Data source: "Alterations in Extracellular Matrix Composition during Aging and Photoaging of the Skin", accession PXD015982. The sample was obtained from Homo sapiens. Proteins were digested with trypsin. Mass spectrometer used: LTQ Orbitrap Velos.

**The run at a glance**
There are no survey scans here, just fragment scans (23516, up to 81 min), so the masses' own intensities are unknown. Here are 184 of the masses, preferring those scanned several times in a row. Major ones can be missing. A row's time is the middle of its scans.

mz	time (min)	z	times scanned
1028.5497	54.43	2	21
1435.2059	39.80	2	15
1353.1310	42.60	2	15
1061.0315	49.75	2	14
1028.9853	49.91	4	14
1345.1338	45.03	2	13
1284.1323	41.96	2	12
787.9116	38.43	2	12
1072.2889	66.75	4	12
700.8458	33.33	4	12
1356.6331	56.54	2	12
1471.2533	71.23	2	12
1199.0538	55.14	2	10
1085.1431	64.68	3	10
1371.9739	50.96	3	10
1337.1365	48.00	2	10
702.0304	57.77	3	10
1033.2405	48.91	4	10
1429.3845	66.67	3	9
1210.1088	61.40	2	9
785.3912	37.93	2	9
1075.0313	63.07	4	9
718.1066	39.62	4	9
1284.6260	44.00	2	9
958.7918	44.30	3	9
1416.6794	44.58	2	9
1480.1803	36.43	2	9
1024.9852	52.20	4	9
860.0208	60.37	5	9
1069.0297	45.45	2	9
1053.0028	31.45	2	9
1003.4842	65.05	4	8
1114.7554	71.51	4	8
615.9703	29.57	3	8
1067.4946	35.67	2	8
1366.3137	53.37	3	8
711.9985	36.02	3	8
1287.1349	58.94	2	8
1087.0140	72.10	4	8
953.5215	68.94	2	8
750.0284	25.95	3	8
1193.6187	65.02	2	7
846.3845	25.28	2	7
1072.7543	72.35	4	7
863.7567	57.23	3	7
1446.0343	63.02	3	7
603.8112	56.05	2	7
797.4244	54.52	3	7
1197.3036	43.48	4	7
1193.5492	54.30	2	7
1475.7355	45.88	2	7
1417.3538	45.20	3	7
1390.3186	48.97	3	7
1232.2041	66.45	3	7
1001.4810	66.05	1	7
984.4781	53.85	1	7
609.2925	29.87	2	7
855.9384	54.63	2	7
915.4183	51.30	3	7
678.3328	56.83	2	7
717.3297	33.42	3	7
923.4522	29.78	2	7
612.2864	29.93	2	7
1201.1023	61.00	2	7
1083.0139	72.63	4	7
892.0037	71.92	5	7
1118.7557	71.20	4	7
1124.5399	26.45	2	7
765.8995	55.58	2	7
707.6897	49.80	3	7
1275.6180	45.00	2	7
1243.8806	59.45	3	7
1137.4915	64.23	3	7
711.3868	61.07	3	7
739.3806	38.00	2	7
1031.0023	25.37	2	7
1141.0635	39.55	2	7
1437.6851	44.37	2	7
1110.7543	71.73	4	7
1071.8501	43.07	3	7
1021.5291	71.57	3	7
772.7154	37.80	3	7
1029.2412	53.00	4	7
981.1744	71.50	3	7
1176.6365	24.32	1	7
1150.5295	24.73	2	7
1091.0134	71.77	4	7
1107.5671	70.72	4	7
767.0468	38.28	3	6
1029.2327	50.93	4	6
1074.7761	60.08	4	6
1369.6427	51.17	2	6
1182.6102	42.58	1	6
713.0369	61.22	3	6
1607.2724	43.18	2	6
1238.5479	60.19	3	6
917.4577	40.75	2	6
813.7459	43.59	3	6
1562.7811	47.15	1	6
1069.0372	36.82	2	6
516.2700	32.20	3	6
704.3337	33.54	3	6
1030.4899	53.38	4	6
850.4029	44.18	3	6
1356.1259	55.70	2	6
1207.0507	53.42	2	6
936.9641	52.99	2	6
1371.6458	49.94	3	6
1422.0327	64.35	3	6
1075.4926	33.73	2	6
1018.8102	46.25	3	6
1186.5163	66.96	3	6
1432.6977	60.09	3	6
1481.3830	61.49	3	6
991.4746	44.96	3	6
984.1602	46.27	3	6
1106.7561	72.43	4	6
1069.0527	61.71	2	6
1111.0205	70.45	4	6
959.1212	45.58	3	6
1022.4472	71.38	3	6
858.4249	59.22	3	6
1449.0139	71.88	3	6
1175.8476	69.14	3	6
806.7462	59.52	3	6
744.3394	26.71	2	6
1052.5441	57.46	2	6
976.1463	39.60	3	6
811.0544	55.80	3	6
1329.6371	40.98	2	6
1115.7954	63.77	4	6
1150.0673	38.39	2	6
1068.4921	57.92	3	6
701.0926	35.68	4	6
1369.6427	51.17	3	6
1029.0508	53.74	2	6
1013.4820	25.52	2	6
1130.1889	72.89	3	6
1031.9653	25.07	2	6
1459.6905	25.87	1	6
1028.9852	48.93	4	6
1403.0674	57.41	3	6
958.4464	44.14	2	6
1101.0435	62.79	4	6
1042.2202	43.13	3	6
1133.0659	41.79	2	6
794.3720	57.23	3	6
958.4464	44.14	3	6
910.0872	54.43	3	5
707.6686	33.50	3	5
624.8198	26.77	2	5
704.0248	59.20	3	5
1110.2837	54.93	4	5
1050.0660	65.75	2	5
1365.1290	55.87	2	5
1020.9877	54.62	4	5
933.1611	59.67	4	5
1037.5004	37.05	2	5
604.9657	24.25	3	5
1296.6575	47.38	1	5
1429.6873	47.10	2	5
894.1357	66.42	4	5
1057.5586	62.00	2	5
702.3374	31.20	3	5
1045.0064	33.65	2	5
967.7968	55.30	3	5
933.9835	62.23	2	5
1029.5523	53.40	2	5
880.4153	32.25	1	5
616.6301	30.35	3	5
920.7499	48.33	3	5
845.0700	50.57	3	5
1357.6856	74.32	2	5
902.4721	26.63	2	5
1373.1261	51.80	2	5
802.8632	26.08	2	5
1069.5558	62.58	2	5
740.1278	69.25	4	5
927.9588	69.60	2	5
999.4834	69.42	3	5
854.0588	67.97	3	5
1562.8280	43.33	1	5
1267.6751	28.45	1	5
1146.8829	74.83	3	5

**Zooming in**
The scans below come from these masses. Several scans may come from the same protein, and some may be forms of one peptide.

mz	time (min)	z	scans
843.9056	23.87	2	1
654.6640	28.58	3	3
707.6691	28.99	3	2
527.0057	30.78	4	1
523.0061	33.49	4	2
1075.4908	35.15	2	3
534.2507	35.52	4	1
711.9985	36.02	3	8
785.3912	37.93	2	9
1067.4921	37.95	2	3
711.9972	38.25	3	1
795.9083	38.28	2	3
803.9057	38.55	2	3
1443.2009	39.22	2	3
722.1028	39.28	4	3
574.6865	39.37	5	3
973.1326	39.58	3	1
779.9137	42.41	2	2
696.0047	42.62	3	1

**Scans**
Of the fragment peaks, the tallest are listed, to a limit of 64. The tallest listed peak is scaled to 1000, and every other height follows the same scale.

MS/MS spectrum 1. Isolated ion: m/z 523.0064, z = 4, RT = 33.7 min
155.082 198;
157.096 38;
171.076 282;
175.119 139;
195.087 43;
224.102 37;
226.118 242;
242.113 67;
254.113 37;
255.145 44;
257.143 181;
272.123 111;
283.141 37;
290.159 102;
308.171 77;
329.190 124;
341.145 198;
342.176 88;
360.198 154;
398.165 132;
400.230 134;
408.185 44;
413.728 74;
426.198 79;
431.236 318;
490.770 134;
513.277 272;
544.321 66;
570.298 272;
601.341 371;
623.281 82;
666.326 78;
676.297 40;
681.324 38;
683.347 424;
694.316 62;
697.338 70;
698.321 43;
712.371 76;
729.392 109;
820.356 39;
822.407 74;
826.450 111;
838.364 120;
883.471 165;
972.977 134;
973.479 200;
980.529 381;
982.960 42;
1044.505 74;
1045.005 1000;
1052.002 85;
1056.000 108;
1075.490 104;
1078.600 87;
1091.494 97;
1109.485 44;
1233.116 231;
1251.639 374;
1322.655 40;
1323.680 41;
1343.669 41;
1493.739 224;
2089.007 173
Putative peptide: GSPGADGPAGAP[Oxidation]GTPGPQGIAGQR
Est. probability: 70%
Next best: -
Protein: Collagen alpha-1(I) chain (COL1A1, P02452), if the peptide is right
Fragment annotation: y1 at 175.119, b3-18 at 224.102, internal PGA at 226.118, b3 at 242.113, internal P[Oxidation]GT-18 at 254.113, internal P[Oxidation]GT at 272.123, internal GPQ at 283.141, internal PGAD at 341.145, y3 at 360.198, internal PGADG at 398.165, y8(2+) at 413.728, internal P[Oxidation]GTPG at 426.198, y4 at 431.236, y10(2+) at 490.770, y5 at 544.321, y6 at 601.341, y7-17 at 712.371, y7 at 729.392, b11-18 at 820.356, y8 at 826.450, b11 at 838.364, y9 at 883.471, y22(2+) at 972.977, y22(2+) 13C at 973.479, y10 at 980.529, parent(2+) at 1045.005, b14 at 1109.485, y13 at 1251.639, parent at 2089.007

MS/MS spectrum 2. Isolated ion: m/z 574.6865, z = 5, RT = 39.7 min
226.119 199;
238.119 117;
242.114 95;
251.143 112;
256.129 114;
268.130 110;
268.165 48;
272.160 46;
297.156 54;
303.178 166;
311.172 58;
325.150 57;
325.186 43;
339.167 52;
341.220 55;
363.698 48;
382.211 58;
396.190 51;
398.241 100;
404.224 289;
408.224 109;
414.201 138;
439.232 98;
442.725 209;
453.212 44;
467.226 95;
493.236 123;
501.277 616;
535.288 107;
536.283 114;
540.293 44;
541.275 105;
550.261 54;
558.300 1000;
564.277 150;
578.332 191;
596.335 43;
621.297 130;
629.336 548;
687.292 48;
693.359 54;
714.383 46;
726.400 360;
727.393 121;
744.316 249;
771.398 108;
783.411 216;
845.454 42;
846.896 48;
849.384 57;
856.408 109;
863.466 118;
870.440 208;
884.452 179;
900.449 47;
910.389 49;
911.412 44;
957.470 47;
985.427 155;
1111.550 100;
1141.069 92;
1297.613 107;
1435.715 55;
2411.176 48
Putative peptide: GLTGPIGPP[Oxidation]GPAGAP[Oxidation]GDKGESGPSGPAGPTGAR
Est. probability: 35%
Next best: -
Protein: Collagen alpha-1(I) chain (COL1A1, P02452), if the peptide is right
Fragment annotation: internal GPA at 226.119, internal TGP-18 at 238.119, internal GAP[Oxidation] at 242.114, y5(2+) at 251.143, internal TGP at 256.129, internal GPP[Oxidation] at 268.130, internal GPI at 268.165, b3 at 272.160, internal PAGA at 297.156, y3 at 303.178, b4-18 at 311.172, internal GPP[Oxidation]G at 325.150, internal GPIG at 325.186, internal P[Oxidation]GPA at 339.167, y8(2+) at 363.698, internal P[Oxidation]GPAG at 396.190, y4 at 404.224, b5-18 at 408.224, internal P[Oxidation]GDK at 414.201, internal P[Oxidation]GPAGA at 467.226, y5 at 501.277, internal PIGPP[Oxidation]G at 535.288, y6-18 at 540.293, y6-17 at 541.275, y6 at 558.300, b7-18 at 578.332, b7 at 596.335, y7 at 629.336, y9 at 783.411, b10-18 at 845.454, y19-18(2+) at 846.896, b10 at 863.466, y10 at 870.440, y21-17(2+) at 911.412, y13 at 1111.550, y15 at 1297.613

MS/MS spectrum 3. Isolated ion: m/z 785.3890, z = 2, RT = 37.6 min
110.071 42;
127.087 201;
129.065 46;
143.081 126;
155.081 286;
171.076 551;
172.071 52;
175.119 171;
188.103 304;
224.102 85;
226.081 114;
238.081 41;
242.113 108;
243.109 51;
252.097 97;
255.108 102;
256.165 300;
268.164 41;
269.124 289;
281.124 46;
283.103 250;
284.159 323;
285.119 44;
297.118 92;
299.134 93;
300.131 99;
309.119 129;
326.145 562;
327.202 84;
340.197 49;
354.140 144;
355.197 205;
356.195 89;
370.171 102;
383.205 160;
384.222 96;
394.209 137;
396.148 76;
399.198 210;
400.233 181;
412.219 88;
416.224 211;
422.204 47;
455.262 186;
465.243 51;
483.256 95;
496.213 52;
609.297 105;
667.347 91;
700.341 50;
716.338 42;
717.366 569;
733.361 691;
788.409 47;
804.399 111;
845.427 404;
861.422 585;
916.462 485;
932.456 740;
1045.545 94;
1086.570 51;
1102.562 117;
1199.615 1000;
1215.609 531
Putative peptide: GANGAPGIAGAP[Oxidation]GFP[Oxidation]GAR
Est. probability: 65%
Next best: -
Protein: Collagen alpha-1(I) chain (COL1A1, P02452), if the peptide is right
Fragment annotation: b2 at 129.065, y1 at 175.119, b3-17 at 226.081, internal GAP[Oxidation] at 242.113, b3 at 243.109, internal PGI at 268.164, b4-17 at 283.103, internal GAP[Oxidation]G at 299.134, b4 at 300.131, b5-17 at 354.140, y4-17 at 399.198, y4 at 416.224, y7-17 at 716.338, y7 at 733.361, y8 at 804.399, y9 at 861.422, y10 at 932.456, y11 at 1045.545, y12 at 1102.562, y13 at 1199.615

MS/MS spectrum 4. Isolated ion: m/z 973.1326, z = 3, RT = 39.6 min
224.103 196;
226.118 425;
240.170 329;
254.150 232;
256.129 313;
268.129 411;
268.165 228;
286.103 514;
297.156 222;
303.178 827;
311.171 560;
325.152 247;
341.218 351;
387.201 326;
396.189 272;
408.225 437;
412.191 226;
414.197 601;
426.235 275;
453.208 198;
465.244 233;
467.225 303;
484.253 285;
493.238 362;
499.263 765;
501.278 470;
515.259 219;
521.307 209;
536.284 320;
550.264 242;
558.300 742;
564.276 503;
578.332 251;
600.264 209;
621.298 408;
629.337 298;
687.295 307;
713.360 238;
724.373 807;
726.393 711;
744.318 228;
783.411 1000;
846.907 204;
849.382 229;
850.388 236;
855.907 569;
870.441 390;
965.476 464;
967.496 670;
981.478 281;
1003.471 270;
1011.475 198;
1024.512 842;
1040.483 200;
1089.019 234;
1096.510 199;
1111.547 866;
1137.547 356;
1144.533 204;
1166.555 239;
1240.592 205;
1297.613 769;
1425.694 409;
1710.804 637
Putative peptide: no reliable match

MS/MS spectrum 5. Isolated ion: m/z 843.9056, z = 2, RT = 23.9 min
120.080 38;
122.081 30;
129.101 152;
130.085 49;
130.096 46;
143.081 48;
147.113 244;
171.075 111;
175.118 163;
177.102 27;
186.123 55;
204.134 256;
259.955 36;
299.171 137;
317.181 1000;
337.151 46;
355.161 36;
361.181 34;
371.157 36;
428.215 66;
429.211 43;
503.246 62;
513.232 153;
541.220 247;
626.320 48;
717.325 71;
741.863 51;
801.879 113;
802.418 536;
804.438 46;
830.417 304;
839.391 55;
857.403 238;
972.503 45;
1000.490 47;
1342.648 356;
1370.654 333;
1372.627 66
Putative peptide: GERGFP[Oxidation]GLP[Oxidation]GPSGEP[Oxidation]GK
Est. probability: 35%
Next best: -
Protein: Collagen alpha-1(I) chain (COL1A1, P02452) (or a close relative), if the peptide is right
Fragment annotation: imm(F) at 120.080, y1-18 at 129.101, y1-17 at 130.085, internal P[Oxidation]G-28 at 143.081, y1 at 147.113, internal P[Oxidation]G at 171.075, y2-18 at 186.123, y2 at 204.134, y3-18 at 299.171, y3 at 317.181, internal P[Oxidation]GPS at 355.161, internal PSGE at 371.157, y4-18 at 428.215, y9(2+) at 429.211, y5 at 503.246, b7 at 717.325, y15-18(2+) at 741.863, a8 at 802.418, b8 at 830.417, y9-18 at 839.391, y9 at 857.403, b10 at 1000.490, a14 at 1342.648, b14 at 1370.654

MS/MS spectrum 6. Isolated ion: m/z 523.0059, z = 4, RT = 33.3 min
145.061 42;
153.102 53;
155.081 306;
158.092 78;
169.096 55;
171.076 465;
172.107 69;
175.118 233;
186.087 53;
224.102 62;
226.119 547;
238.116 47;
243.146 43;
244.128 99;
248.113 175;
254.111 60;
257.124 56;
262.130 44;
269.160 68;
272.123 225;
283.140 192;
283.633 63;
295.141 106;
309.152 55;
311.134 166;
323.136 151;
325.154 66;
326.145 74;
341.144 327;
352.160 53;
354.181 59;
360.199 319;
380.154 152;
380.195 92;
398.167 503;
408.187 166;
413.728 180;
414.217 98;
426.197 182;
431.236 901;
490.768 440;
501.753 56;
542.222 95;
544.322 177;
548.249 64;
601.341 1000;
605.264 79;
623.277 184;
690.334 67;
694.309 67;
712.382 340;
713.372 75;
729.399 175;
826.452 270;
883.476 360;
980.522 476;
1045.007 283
Putative peptide: GSPGADGPAGAP[Oxidation]GTPGPQGIAGQR
Est. probability: 35%
Next best: -
Protein: Collagen alpha-1(I) chain (COL1A1, P02452), if the peptide is right
Fragment annotation: b2 at 145.061, internal PG at 155.081, y1-17 at 158.092, internal PA at 169.096, internal P[Oxidation]G at 171.076, y1 at 175.118, internal QG at 186.087, b3-18 at 224.102, internal PQ at 226.119, internal P[Oxidation]GT-18 at 254.111, internal AGQ at 257.124, internal P[Oxidation]GT at 272.123, internal GPQ at 283.140, internal PGAD at 341.144, b5-18 at 352.160, y3 at 360.199, internal PGPQ at 380.195, internal PGADG at 398.167, y8(2+) at 413.728, internal P[Oxidation]GTPG at 426.197, y4 at 431.236, y10(2+) at 490.768, b7 at 542.222, y5 at 544.322, y6 at 601.341, y7-17 at 712.382, y7 at 729.399, y8 at 826.452, y9 at 883.476, y10 at 980.522, parent(2+) at 1045.007

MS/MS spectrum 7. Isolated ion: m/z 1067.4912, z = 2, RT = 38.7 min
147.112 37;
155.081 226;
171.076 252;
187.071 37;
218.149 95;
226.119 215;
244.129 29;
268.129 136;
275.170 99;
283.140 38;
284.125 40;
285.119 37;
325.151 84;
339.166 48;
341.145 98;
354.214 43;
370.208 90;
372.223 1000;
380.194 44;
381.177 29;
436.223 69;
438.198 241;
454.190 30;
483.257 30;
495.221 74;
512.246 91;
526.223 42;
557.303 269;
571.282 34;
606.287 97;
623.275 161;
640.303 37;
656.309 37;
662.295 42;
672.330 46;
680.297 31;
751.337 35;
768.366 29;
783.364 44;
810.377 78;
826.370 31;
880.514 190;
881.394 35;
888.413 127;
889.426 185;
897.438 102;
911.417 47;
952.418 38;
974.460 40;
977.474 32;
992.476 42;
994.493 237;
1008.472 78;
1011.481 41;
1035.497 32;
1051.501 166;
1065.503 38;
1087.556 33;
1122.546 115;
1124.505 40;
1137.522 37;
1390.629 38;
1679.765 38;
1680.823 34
Putative peptide: GEP[Oxidation]GPP[Oxidation]GP[Oxidation]AGFAGPPGADGQPGAK
Est. probability: 50%
Next best: GEPGP[Oxidation]P[Oxidation]GP[Oxidation]AGFAGPPGADGQPGAK (prob. 15%); GEP[Oxidation]GP[Oxidation]P[Oxidation]GPAGFAGPPGADGQPGAK (prob. 5%)
Positional isomers that this scan does not fully resolve.
Protein: Collagen alpha-1(I) chain (COL1A1, P02452), if the peptide is right
Fragment annotation for the leading candidate: y1 at 147.112, internal GP at 155.081, internal P[Oxidation]G at 171.076, b2 at 187.071, y2 at 218.149, internal QP at 226.119, internal P[Oxidation]GP at 268.129, y3 at 275.170, internal GQP at 283.140, internal P[Oxidation]GP[Oxidation] at 284.125, internal GPP[Oxidation]G at 325.151, internal PGAD at 341.145, y4-18 at 354.214, y4 at 372.223, internal P[Oxidation]GPP[Oxidation] at 381.177, internal P[Oxidation]GPP[Oxidation]G at 438.198, b5 at 454.190, y5-17 at 483.257, internal PPGADG at 495.221, internal PGADGQ at 526.223, y6 at 557.303, y7 at 672.330, y9-17 at 783.364, y20(2+) at 889.426, y10 at 897.438, y22(2+) at 974.460, y11-17 at 977.474, y11 at 994.493, y12 at 1051.501, y13 at 1122.546

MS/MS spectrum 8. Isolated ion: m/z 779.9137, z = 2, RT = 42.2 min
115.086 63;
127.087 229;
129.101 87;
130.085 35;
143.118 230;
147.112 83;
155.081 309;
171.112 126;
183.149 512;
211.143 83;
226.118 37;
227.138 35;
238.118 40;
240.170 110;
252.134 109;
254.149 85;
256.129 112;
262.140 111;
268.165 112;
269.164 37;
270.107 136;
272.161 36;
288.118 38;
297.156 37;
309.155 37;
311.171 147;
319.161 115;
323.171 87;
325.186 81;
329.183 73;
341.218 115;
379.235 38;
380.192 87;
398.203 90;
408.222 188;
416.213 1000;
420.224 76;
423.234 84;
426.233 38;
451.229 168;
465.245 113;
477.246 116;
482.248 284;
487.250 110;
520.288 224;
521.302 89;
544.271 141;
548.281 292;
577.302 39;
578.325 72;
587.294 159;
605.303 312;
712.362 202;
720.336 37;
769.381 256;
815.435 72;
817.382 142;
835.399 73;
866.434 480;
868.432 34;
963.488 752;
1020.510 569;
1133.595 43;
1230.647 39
Putative peptide: GLTGPIGPPGPAGAPGDK
Est. probability: 99%
Next best: -
Protein: Collagen alpha-1(I) chain (COL1A1, P02452)
Fragment annotation: internal GP-28 at 127.087, y1-18 at 129.101, y1-17 at 130.085, a2 at 143.118, y1 at 147.112, internal GP at 155.081, b2 at 171.112, internal PI-28 at 183.149, internal PI at 211.143, internal GPA at 226.118, internal TGP-18 at 238.118, internal GPP at 252.134, b3-18 at 254.149, internal TGP at 256.129, y2 at 262.140, internal GPI at 268.165, internal PGD at 270.107, b3 at 272.161, internal PAGA at 297.156, internal GPPG at 309.155, b4-18 at 311.171, y3 at 319.161, internal PGPA at 323.171, internal GPIG at 325.186, b4 at 329.183, internal PGPAG at 380.192, y4-18 at 398.203, b5-18 at 408.222, y4 at 416.213, internal PPGPA at 420.224, b5 at 426.233, internal PGPAGA at 451.229, internal PPGPAG at 477.246, y11(2+) at 482.248, y5 at 487.250, y6 at 544.271, b7-18 at 578.325, y8 at 712.362, y9 at 769.381, y10 at 866.434, y11 at 963.488, y12 at 1020.510, y13 at 1133.595, y14 at 1230.647

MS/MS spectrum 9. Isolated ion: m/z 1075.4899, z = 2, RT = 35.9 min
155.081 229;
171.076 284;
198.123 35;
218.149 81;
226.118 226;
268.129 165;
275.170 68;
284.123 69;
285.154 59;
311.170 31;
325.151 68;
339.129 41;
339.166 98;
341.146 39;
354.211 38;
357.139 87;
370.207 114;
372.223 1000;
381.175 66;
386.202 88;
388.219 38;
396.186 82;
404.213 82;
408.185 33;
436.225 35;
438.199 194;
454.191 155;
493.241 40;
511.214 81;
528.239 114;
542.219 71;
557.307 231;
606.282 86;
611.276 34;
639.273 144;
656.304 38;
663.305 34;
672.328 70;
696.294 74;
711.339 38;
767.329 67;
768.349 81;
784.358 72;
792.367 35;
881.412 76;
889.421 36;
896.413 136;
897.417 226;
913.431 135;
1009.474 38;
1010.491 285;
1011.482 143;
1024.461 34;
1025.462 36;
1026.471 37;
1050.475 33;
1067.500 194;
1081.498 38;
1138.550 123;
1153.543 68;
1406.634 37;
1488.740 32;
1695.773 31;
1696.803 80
Putative peptide: GEP[Oxidation]GPP[Oxidation]GP[Oxidation]AGFAGPP[Oxidation]GADGQPGAK
Est. probability: 75%
Next best: -
Protein: Collagen alpha-1(I) chain (COL1A1, P02452), if the peptide is right
Fragment annotation: internal GP at 155.081, internal P[Oxidation]G at 171.076, internal QP-28 at 198.123, y2 at 218.149, internal QP at 226.118, internal P[Oxidation]GP at 268.129, y3 at 275.170, internal P[Oxidation]GP[Oxidation] at 284.123, internal GPP[Oxidation]G at 325.151, b4-18 at 339.129, internal AGPP[Oxidation] at 339.166, y4-18 at 354.211, b4 at 357.139, y4 at 372.223, internal P[Oxidation]GPP[Oxidation] at 381.175, internal P[Oxidation]GPP[Oxidation]G at 438.199, b5 at 454.191, internal PP[Oxidation]GADG at 511.214, internal P[Oxidation]GADGQ at 542.219, y6 at 557.307, y15-17(2+) at 663.305, y7 at 672.328, y18(2+) at 792.367, y10-17 at 896.413, y20(2+) at 897.417, y10 at 913.431, y11 at 1010.491, y12-17 at 1050.475, y12 at 1067.500, y13 at 1138.550, y19 at 1696.803

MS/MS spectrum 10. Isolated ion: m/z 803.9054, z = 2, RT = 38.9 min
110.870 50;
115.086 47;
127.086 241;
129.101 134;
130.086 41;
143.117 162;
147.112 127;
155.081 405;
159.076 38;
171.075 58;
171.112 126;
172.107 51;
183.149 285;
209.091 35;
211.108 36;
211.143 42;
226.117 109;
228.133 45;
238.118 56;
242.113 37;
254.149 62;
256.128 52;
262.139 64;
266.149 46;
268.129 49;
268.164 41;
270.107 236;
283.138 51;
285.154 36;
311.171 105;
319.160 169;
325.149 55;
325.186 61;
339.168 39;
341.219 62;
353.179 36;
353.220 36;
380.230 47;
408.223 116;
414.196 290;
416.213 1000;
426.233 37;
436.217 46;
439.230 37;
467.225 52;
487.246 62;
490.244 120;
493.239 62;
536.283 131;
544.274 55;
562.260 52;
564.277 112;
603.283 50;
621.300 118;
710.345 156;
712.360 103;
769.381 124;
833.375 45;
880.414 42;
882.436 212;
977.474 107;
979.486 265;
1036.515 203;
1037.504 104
Putative peptide: none found

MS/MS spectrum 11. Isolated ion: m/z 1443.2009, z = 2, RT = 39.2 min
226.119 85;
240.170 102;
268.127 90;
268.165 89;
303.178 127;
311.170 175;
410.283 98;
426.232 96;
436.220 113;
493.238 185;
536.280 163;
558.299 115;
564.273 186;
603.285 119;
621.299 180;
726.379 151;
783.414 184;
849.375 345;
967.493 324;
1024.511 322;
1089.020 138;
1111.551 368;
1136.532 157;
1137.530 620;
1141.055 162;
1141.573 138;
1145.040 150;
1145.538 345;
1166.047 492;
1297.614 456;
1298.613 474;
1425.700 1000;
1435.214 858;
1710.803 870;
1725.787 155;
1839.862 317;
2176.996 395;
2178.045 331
Putative peptide: GLTGPIGP[Oxidation]P[Oxidation]GPAGAP[Oxidation]GDKGESGPSGPAGPTGAR
Est. probability: 20%
Next best: GLTGP[Oxidation]IGPP[Oxidation]GPAGAP[Oxidation]GDKGESGPSGPAGPTGAR (prob. 15%)
Positional isomers that this scan does not fully resolve.
Protein: Collagen alpha-1(I) chain (COL1A1, P02452), if the peptide is right
Fragment annotation for the leading candidate: internal GPA at 226.119, internal P[Oxidation]GP at 268.127, internal GPI at 268.165, y3 at 303.178, b4-18 at 311.170, b5 at 426.232, y6 at 558.299, y8 at 726.379, y9 at 783.414, y11 at 967.493, y12 at 1024.511, y25(2+) at 1089.020, y13 at 1111.551, y26-18(2+) at 1136.532, y26(2+) at 1145.538, y15 at 1297.614, y30-18(2+) at 1298.613, y16 at 1425.700, y19 at 1710.803, y25 at 2176.996

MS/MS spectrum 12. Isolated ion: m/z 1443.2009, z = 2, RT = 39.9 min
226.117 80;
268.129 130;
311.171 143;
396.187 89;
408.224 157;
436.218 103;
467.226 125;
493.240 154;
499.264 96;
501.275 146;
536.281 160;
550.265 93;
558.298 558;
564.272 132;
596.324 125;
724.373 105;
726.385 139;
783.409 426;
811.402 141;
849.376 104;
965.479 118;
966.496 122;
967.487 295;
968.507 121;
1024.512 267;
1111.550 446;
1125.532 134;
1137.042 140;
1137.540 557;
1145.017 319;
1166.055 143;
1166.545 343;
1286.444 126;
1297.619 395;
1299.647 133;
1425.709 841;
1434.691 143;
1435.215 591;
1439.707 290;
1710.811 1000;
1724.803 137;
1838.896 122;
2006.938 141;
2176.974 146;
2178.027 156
Putative peptide: GLTGP[Oxidation]IGPP[Oxidation]GPAGAP[Oxidation]GDKGESGPSGPAGPTGAR
Est. probability: 35%
Next best: -
Protein: Collagen alpha-1(I) chain (COL1A1, P02452), if the peptide is right
Fragment annotation: internal GPA at 226.117, internal GPP[Oxidation] at 268.129, b4-18 at 311.171, internal P[Oxidation]GPAG at 396.187, internal PP[Oxidation]GPA at 436.218, internal P[Oxidation]GPAGA at 467.226, internal PP[Oxidation]GPAG at 493.240, y5 at 501.275, y6 at 558.298, y8 at 726.385, y9 at 783.409, y11 at 967.487, y12 at 1024.512, y13 at 1111.550, y26(2+) at 1137.540, y27(2+) at 1166.055, y15 at 1297.619, y16 at 1425.709, parent-17(2+) at 1434.691, y19 at 1710.811, y21 at 1838.896, y23 at 2006.938

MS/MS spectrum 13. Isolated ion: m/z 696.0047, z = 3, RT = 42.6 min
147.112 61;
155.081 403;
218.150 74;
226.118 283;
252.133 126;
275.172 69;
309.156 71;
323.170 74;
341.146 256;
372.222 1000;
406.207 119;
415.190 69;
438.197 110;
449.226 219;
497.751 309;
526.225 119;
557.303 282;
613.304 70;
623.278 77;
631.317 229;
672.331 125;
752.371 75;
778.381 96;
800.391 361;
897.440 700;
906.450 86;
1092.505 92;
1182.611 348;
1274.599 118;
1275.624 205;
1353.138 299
Putative peptide: GEPGPPGPAGFAGPPGADGQPGAK
Est. probability: 90%
Next best: -
Protein: Collagen alpha-1(I) chain (COL1A1, P02452)
Fragment annotation: y1 at 147.112, internal PG at 155.081, y2 at 218.150, internal QP at 226.118, internal PGP at 252.133, y3 at 275.172, internal GPPG at 309.156, internal PGPA at 323.170, b4 at 341.146, y4 at 372.222, internal PGPPG at 406.207, b5 at 438.197, y10(2+) at 449.226, y11(2+) at 497.751, internal PGADGQ at 526.225, y6 at 557.303, y7 at 672.331, y9 at 800.391, y10 at 897.440, b13 at 1092.505

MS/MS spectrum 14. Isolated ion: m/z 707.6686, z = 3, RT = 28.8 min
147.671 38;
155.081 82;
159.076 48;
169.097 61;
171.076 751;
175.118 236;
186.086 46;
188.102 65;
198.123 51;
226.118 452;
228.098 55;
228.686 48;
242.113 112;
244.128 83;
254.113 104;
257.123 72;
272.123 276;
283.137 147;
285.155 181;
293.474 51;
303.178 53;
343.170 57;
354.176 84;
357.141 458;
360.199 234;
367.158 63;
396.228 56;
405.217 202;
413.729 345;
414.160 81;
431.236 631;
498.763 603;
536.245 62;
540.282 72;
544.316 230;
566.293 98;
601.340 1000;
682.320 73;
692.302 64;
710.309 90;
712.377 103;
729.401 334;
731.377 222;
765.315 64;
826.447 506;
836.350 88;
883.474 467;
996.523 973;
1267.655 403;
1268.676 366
Putative peptide: GSP[Oxidation]GADGPAGAP[Oxidation]GTP[Oxidation]GPQGIAGQR
Est. probability: 65%
Next best: GSPGADGP[Oxidation]AGAP[Oxidation]GTP[Oxidation]GPQGIAGQR (prob. 5%)
Positional isomers that this scan does not fully resolve.
Protein: Collagen alpha-1(I) chain (COL1A1, P02452), if the peptide is right
Fragment annotation for the leading candidate: internal GP at 155.081, internal GT at 159.076, internal PA at 169.097, internal P[Oxidation]G at 171.076, y1 at 175.118, internal QG at 186.086, internal PQ-28 at 198.123, internal PQ at 226.118, internal P[Oxidation]GA at 242.113, internal P[Oxidation]GT-18 at 254.113, internal AGQ at 257.123, internal P[Oxidation]GT at 272.123, internal GPQ at 283.137, y2 at 303.178, y3-17 at 343.170, internal P[Oxidation]GAD at 357.141, y3 at 360.199, y8-17(2+) at 405.217, y8(2+) at 413.729, internal P[Oxidation]GADG at 414.160, y4 at 431.236, y10(2+) at 498.763, y11-18(2+) at 540.282, y5 at 544.316, internal P[Oxidation]GPQGI at 566.293, y6 at 601.340, y7-17 at 712.377, y7 at 729.401, b10-18 at 765.315, y8 at 826.447, b11-18 at 836.350, y9 at 883.474, y10 at 996.523

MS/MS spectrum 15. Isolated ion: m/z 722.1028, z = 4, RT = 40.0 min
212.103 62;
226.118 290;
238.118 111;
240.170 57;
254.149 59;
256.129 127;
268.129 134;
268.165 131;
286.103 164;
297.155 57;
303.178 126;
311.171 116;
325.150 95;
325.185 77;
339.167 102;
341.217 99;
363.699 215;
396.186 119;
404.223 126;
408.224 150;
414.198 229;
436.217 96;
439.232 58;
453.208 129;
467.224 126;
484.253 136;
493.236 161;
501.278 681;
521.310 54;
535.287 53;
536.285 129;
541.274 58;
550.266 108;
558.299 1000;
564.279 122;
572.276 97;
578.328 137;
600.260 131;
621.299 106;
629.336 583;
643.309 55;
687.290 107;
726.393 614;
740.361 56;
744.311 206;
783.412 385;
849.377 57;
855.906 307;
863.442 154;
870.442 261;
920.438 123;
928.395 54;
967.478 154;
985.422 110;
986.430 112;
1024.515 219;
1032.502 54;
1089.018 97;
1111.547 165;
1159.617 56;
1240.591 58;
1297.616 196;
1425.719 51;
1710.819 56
Putative peptide: GLTGPIGP[Oxidation]P[Oxidation]GPAGAP[Oxidation]GDKGESGPSGPAGPTGAR
Est. probability: 65%
Next best: GLTGPIGPP[Oxidation]GP[Oxidation]AGAP[Oxidation]GDKGESGPSGPAGPTGAR (prob. 5%)
Positional isomers that this scan does not fully resolve.
Protein: Collagen alpha-1(I) chain (COL1A1, P02452), if the peptide is right
Fragment annotation for the leading candidate: internal GPA at 226.118, internal TGP-18 at 238.118, b3-18 at 254.149, internal TGP at 256.129, internal P[Oxidation]GP at 268.129, internal GPI at 268.165, internal P[Oxidation]GD at 286.103, internal PAGA at 297.155, y3 at 303.178, b4-18 at 311.171, internal GPIG at 325.185, internal P[Oxidation]GPA at 339.167, y8(2+) at 363.699, internal P[Oxidation]GPAG at 396.186, y4 at 404.223, b5-18 at 408.224, internal P[Oxidation]GDK at 414.198, internal P[Oxidation]GPAGA at 467.224, y11(2+) at 484.253, y5 at 501.278, b6-18 at 521.310, y6-17 at 541.274, y6 at 558.299, b7-18 at 578.328, internal P[Oxidation]GDKGE at 600.260, y7 at 629.336, y8 at 726.393, y9 at 783.412, y19(2+) at 855.906, y10 at 870.442, y12 at 1024.515, y24(2+) at 1032.502, y25(2+) at 1089.018, y13 at 1111.547, y14 at 1240.591, y15 at 1297.616, y16 at 1425.719, y19 at 1710.819

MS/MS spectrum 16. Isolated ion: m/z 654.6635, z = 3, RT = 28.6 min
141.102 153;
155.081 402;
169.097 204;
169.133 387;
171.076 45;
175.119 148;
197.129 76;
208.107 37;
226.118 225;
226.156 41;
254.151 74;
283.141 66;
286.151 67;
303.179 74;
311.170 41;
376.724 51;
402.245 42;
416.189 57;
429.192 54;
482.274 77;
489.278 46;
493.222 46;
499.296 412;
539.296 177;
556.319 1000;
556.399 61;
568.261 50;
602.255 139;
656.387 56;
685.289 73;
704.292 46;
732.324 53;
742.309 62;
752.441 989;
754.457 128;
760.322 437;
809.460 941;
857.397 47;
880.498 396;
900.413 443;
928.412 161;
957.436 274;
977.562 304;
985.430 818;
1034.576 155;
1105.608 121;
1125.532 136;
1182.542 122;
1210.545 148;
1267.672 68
Putative peptide: SGDRGETGPAGPAGPVGPVGAR
Est. probability: 99%
Next best: -
Protein: Collagen alpha-1(I) chain (COL1A1, P02452)
Fragment annotation: internal PA-28 at 141.102, internal GP at 155.081, internal PA at 169.097, internal PV-28 at 169.133, y1 at 175.119, internal PV at 197.129, internal GPA at 226.118, internal GPV at 254.151, internal GPAG at 283.141, y3-17 at 286.151, y3 at 303.179, internal GPVG at 311.170, y8(2+) at 376.724, y4 at 402.245, b4 at 416.189, b9(2+) at 429.192, y5-17 at 482.274, y11(2+) at 489.278, b11(2+) at 493.222, y5 at 499.296, y6-17 at 539.296, y6 at 556.319, b13-18(2+) at 568.261, b6 at 602.255, b7-18 at 685.289, a8 at 732.324, b8-18 at 742.309, y8 at 752.441, b8 at 760.322, y9 at 809.460, y10 at 880.498, a10 at 900.413, b10 at 928.412, a11 at 957.436, y11 at 977.562, b11 at 985.430, y12 at 1034.576, y13 at 1105.608, a14 at 1182.542, b14 at 1210.545

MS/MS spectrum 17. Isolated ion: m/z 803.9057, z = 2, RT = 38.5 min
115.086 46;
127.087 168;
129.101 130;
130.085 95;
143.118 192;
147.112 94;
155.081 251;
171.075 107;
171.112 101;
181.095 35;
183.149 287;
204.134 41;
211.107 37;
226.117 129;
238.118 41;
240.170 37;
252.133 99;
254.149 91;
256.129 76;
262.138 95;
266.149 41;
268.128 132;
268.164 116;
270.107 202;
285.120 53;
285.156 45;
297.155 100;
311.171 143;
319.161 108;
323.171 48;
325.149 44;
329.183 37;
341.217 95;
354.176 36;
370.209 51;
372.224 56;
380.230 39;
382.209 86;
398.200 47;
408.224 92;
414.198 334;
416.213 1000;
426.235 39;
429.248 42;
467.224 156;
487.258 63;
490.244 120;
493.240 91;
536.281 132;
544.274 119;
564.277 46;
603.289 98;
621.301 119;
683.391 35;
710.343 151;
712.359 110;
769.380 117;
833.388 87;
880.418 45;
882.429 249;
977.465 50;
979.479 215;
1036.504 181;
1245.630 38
Putative peptide: unassigned

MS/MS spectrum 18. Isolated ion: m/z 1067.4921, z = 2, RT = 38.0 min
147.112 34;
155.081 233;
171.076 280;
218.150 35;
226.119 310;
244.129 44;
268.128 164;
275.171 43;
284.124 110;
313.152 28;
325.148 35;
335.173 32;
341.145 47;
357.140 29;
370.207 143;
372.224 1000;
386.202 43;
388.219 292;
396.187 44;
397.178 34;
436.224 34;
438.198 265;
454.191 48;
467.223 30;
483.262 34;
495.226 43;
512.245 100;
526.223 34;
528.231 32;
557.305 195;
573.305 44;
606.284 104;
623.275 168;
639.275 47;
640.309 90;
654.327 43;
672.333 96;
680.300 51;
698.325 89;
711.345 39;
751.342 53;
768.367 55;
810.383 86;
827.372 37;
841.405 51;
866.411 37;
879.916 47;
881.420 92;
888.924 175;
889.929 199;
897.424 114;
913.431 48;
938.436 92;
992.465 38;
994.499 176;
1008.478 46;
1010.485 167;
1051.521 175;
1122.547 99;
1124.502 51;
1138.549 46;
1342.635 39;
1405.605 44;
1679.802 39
Putative peptide: GEPGP[Oxidation]P[Oxidation]GPAGFAGPP[Oxidation]GADGQPGAK
Est. probability: 35%
Next best: GEPGPP[Oxidation]GP[Oxidation]AGFAGPP[Oxidation]GADGQPGAK (prob. 35%)
Positional isomers that this scan does not fully resolve.
Protein: Collagen alpha-1(I) chain (COL1A1, P02452), if the peptide is right
Fragment annotation for the leading candidate: y1 at 147.112, y2 at 218.150, internal GPA at 226.119, internal PGP[Oxidation] at 268.128, y3 at 275.171, b3 at 284.124, a4 at 313.152, internal GPP[Oxidation]G at 325.148, b4 at 341.145, internal P[Oxidation]GAD at 357.140, y4 at 372.224, internal P[Oxidation]GPAG at 396.187, internal PGP[Oxidation]P[Oxidation]G at 438.198, b5 at 454.191, y6 at 557.305, y7 at 672.333, y20(2+) at 897.424, y10 at 913.431, y11 at 1010.485, b13 at 1124.502, y13 at 1138.549, y15 at 1342.635

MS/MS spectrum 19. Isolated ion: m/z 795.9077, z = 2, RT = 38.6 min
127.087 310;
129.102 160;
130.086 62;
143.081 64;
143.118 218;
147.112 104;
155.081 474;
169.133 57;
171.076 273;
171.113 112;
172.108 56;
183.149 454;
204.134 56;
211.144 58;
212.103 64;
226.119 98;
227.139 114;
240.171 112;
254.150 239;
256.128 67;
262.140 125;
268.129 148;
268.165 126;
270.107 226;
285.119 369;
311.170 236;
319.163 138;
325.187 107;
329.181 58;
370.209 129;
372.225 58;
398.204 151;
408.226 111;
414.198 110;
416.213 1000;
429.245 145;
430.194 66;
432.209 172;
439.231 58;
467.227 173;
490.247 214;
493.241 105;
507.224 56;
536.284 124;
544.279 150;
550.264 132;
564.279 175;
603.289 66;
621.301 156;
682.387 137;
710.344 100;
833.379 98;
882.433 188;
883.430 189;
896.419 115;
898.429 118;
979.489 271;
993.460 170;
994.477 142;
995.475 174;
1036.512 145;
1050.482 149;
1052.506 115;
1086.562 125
Putative peptide: GLTGP[Oxidation]IGPP[Oxidation]GPAGAPGDK
Est. probability: 40%
Next best: GLTGPIGPP[Oxidation]GP[Oxidation]AGAPGDK (prob. 5%); GLTGPIGPP[Oxidation]GPAGAP[Oxidation]GDK (prob. 5%); GLTGP[Oxidation]IGPPGP[Oxidation]AGAPGDK (prob. 5%)
Positional isomers that this scan does not fully resolve.
Protein: Collagen alpha-1(I) chain (COL1A1, P02452), if the peptide is right
Fragment annotation for the leading candidate: y1-18 at 129.102, y1-17 at 130.086, a2 at 143.118, y1 at 147.112, b2 at 171.113, internal GPA at 226.119, b3-18 at 254.150, y2 at 262.140, internal GPP[Oxidation] at 268.129, internal IGP at 268.165, internal PGD at 270.107, b4-18 at 311.170, y3 at 319.163, b4 at 329.181, y4-18 at 398.204, y4 at 416.213, internal P[Oxidation]GPAGA at 467.227, y11(2+) at 490.247, internal PP[Oxidation]GPAG at 493.241, y6 at 544.279, y10 at 882.433, y10 13C at 883.430, y11 at 979.489, y12 at 1036.512, b13-18 at 1086.562

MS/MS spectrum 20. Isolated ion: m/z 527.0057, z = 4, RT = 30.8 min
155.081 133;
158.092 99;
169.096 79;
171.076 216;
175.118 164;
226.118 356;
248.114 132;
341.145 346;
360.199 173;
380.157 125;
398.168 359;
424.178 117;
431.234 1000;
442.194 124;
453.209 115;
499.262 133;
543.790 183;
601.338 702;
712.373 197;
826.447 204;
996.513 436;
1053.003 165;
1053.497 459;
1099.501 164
Putative peptide: GSP[Oxidation]GADGPAGAPGTP[Oxidation]GPQGIAGQR
Est. probability: 15%
Next best: GSPGADGPAGAP[Oxidation]GTP[Oxidation]GPQGIAGQR (prob. 15%)
Positional isomers that this scan does not fully resolve.
Protein: Collagen alpha-1(I) chain (COL1A1, P02452), if the peptide is right
Fragment annotation for the leading candidate: internal GP at 155.081, y1-17 at 158.092, internal PA at 169.096, internal P[Oxidation]G at 171.076, y1 at 175.118, internal PQ at 226.118, internal ADGP at 341.145, y3 at 360.199, y4 at 431.234, internal P[Oxidation]GPQG at 453.209, y6 at 601.338, y7-17 at 712.373, y8 at 826.447, y10 at 996.513, parent(2+) at 1053.003

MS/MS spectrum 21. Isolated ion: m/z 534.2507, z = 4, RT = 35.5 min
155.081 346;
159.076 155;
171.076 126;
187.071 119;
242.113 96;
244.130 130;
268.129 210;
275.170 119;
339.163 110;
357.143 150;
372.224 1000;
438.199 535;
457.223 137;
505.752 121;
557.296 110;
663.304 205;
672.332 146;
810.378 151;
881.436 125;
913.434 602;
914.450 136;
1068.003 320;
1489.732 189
Putative peptide: GEP[Oxidation]GPP[Oxidation]GPAGFAGPP[Oxidation]GADGQPGAK
Est. probability: 35%
Next best: -
Protein: Collagen alpha-1(I) chain (COL1A1, P02452), if the peptide is right
Fragment annotation: internal GP at 155.081, a2 at 159.076, internal P[Oxidation]G at 171.076, b2 at 187.071, internal P[Oxidation]GA at 242.113, internal P[Oxidation]GP at 268.129, y3 at 275.170, b4 at 357.143, y4 at 372.224, internal P[Oxidation]GPP[Oxidation]G at 438.199, y10(2+) at 457.223, y11(2+) at 505.752, y6 at 557.296, y15-17(2+) at 663.304, y7 at 672.332, y10 at 913.434

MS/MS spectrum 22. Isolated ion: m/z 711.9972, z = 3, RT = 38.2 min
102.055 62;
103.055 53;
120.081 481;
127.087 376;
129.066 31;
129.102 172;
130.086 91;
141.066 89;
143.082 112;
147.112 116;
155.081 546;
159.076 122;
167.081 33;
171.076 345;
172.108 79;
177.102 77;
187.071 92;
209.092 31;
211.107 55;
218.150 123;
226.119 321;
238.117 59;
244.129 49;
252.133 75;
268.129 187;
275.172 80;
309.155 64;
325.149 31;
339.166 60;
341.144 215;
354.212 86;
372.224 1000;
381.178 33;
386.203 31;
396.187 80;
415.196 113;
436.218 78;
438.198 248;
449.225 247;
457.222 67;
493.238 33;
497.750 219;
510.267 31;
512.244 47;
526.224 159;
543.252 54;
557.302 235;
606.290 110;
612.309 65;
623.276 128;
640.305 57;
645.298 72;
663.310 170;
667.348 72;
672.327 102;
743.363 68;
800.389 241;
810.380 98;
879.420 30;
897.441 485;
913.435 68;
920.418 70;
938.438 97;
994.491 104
Putative peptide: GEPGP[Oxidation]P[Oxidation]GP[Oxidation]AGFAGPPGADGQPGAK
Est. probability: 25%
Next best: GEP[Oxidation]GPP[Oxidation]GP[Oxidation]AGFAGPPGADGQPGAK (prob. 15%); GEP[Oxidation]GP[Oxidation]P[Oxidation]GPAGFAGPPGADGQPGAK (prob. 15%)
Positional isomers that this scan does not fully resolve.
Protein: Collagen alpha-1(I) chain (COL1A1, P02452), if the peptide is right
Fragment annotation for the leading candidate: imm(E) at 102.055, imm(F) at 120.081, internal PG-28 at 127.087, internal AG at 129.066, y1-18 at 129.102, y1-17 at 130.086, internal GP[Oxidation]-28 at 143.082, y1 at 147.112, internal PG at 155.081, a2 at 159.076, internal GP[Oxidation] at 171.076, b2 at 187.071, y2 at 218.150, internal QP at 226.119, internal GPP at 252.133, internal PGP[Oxidation] at 268.129, y3 at 275.172, internal GPPG at 309.155, b4 at 341.144, y4-18 at 354.212, y4 at 372.224, internal PGP[Oxidation]P[Oxidation] at 381.178, internal PGP[Oxidation]P[Oxidation]G at 438.198, y10(2+) at 449.225, y11(2+) at 497.750, internal PGADGQ at 526.224, y6 at 557.302, y7 at 672.327, y8 at 743.363, y9 at 800.389, y10 at 897.441, y11 at 994.491

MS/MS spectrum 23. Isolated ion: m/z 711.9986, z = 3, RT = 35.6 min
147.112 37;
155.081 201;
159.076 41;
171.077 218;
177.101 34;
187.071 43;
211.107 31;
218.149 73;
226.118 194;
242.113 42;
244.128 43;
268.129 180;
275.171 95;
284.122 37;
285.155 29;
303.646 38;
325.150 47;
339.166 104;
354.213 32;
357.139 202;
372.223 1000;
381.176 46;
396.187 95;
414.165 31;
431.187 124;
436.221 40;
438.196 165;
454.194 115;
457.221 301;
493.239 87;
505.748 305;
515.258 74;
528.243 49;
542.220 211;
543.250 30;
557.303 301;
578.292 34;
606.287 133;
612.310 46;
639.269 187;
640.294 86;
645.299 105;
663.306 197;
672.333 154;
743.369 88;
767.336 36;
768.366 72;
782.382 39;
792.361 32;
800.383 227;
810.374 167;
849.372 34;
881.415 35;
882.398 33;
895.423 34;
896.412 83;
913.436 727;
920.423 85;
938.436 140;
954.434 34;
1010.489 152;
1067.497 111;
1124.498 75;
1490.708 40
Compared with scan 13, this peptide measures about 47.98 Da heavier. The peaks in common include that scan's y1, y2, y3, y4, y6, y7 and y9.
Putative peptide: GEP[Oxidation]GPP[Oxidation]GPAGFAGPP[Oxidation]GADGQPGAK
Est. probability: 70%
Next best: -
Protein: Collagen alpha-1(I) chain (COL1A1, P02452), if the peptide is right
Fragment annotation: y1 at 147.112, internal GP at 155.081, a2 at 159.076, internal P[Oxidation]G at 171.077, b2 at 187.071, internal PP[Oxidation] at 211.107, y2 at 218.149, internal QP at 226.118, internal P[Oxidation]GA at 242.113, internal P[Oxidation]GP at 268.129, y3 at 275.171, internal GPP[Oxidation]G at 325.150, internal P[Oxidation]GPA at 339.166, y4-18 at 354.213, b4 at 357.139, y4 at 372.223, internal P[Oxidation]GPP[Oxidation] at 381.176, internal P[Oxidation]GPAG at 396.187, internal PP[Oxidation]GPA at 436.221, internal P[Oxidation]GPP[Oxidation]G at 438.196, b5 at 454.194, y10(2+) at 457.221, internal PP[Oxidation]GPAG at 493.239, y11(2+) at 505.748, internal P[Oxidation]GADGQ at 542.220, y6 at 557.303, y15-17(2+) at 663.306, y7 at 672.333, y8 at 743.369, y9-18 at 782.382, y9 at 800.383, b10 at 849.372, y10-18 at 895.423, y10-17 at 896.412, y10 at 913.436, y11 at 1010.489, parent(2+) at 1067.497, b13 at 1124.498

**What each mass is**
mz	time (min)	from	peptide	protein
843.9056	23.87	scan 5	GERGFP[Oxidation]GLP[Oxidation]GPSGEP[Oxidation]GK (only a guess)	COL1A1 (or a close relative), if the peptide is right
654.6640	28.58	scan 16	SGDRGETGPAGPAGPVGPVGAR	COL1A1
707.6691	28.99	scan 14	GSP[Oxidation]GADGPAGAP[Oxidation]GTP[Oxidation]GPQGIAGQR (uncertain)	COL1A1, if the peptide is right
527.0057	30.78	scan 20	GSP[Oxidation]GADGPAGAPGTP[Oxidation]GPQGIAGQR (only a guess)	COL1A1, if the peptide is right
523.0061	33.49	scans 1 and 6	GSPGADGPAGAP[Oxidation]GTPGPQGIAGQR (uncertain)	COL1A1, if the peptide is right
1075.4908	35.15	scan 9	GEP[Oxidation]GPP[Oxidation]GP[Oxidation]AGFAGPP[Oxidation]GADGQPGAK (uncertain)	COL1A1, if the peptide is right
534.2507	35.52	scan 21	GEP[Oxidation]GPP[Oxidation]GPAGFAGPP[Oxidation]GADGQPGAK (only a guess)	COL1A1, if the peptide is right
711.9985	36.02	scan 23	GEP[Oxidation]GPP[Oxidation]GPAGFAGPP[Oxidation]GADGQPGAK (uncertain)	COL1A1, if the peptide is right
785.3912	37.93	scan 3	GANGAPGIAGAP[Oxidation]GFP[Oxidation]GAR (uncertain)	COL1A1, if the peptide is right
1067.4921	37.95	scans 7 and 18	GEP[Oxidation]GPP[Oxidation]GP[Oxidation]AGFAGPPGADGQPGAK (only a guess)	COL1A1, if the peptide is right
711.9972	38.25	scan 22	GEPGP[Oxidation]P[Oxidation]GP[Oxidation]AGFAGPPGADGQPGAK (only a guess)	COL1A1, if the peptide is right
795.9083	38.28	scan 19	GLTGP[Oxidation]IGPP[Oxidation]GPAGAPGDK (only a guess)	COL1A1, if the peptide is right
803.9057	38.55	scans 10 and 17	unknown	-
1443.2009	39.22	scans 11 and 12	GLTGP[Oxidation]IGPP[Oxidation]GPAGAP[Oxidation]GDKGESGPSGPAGPTGAR (only a guess)	COL1A1, if the peptide is right
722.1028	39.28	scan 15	GLTGPIGP[Oxidation]P[Oxidation]GPAGAP[Oxidation]GDKGESGPSGPAGPTGAR (uncertain)	COL1A1, if the peptide is right
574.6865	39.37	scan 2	GLTGPIGPP[Oxidation]GPAGAP[Oxidation]GDKGESGPSGPAGPTGAR (only a guess)	COL1A1, if the peptide is right
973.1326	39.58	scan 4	unknown	-
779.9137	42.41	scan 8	GLTGPIGPPGPAGAPGDK	COL1A1
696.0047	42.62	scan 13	GEPGPPGPAGFAGPPGADGQPGAK	COL1A1

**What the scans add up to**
- Scans 8, 13 and 16: 3 peptides of Collagen alpha-1(I) chain (COL1A1, P02452). These scans cover residues 764-781, 803-826 and 1063-1084 of its 1464 residues. Scans 1, 2, 3, 5, 6, 7, 9, 11, 12, 14, 15, 18, 19, 20, 21, 22 and 23 may belong here too.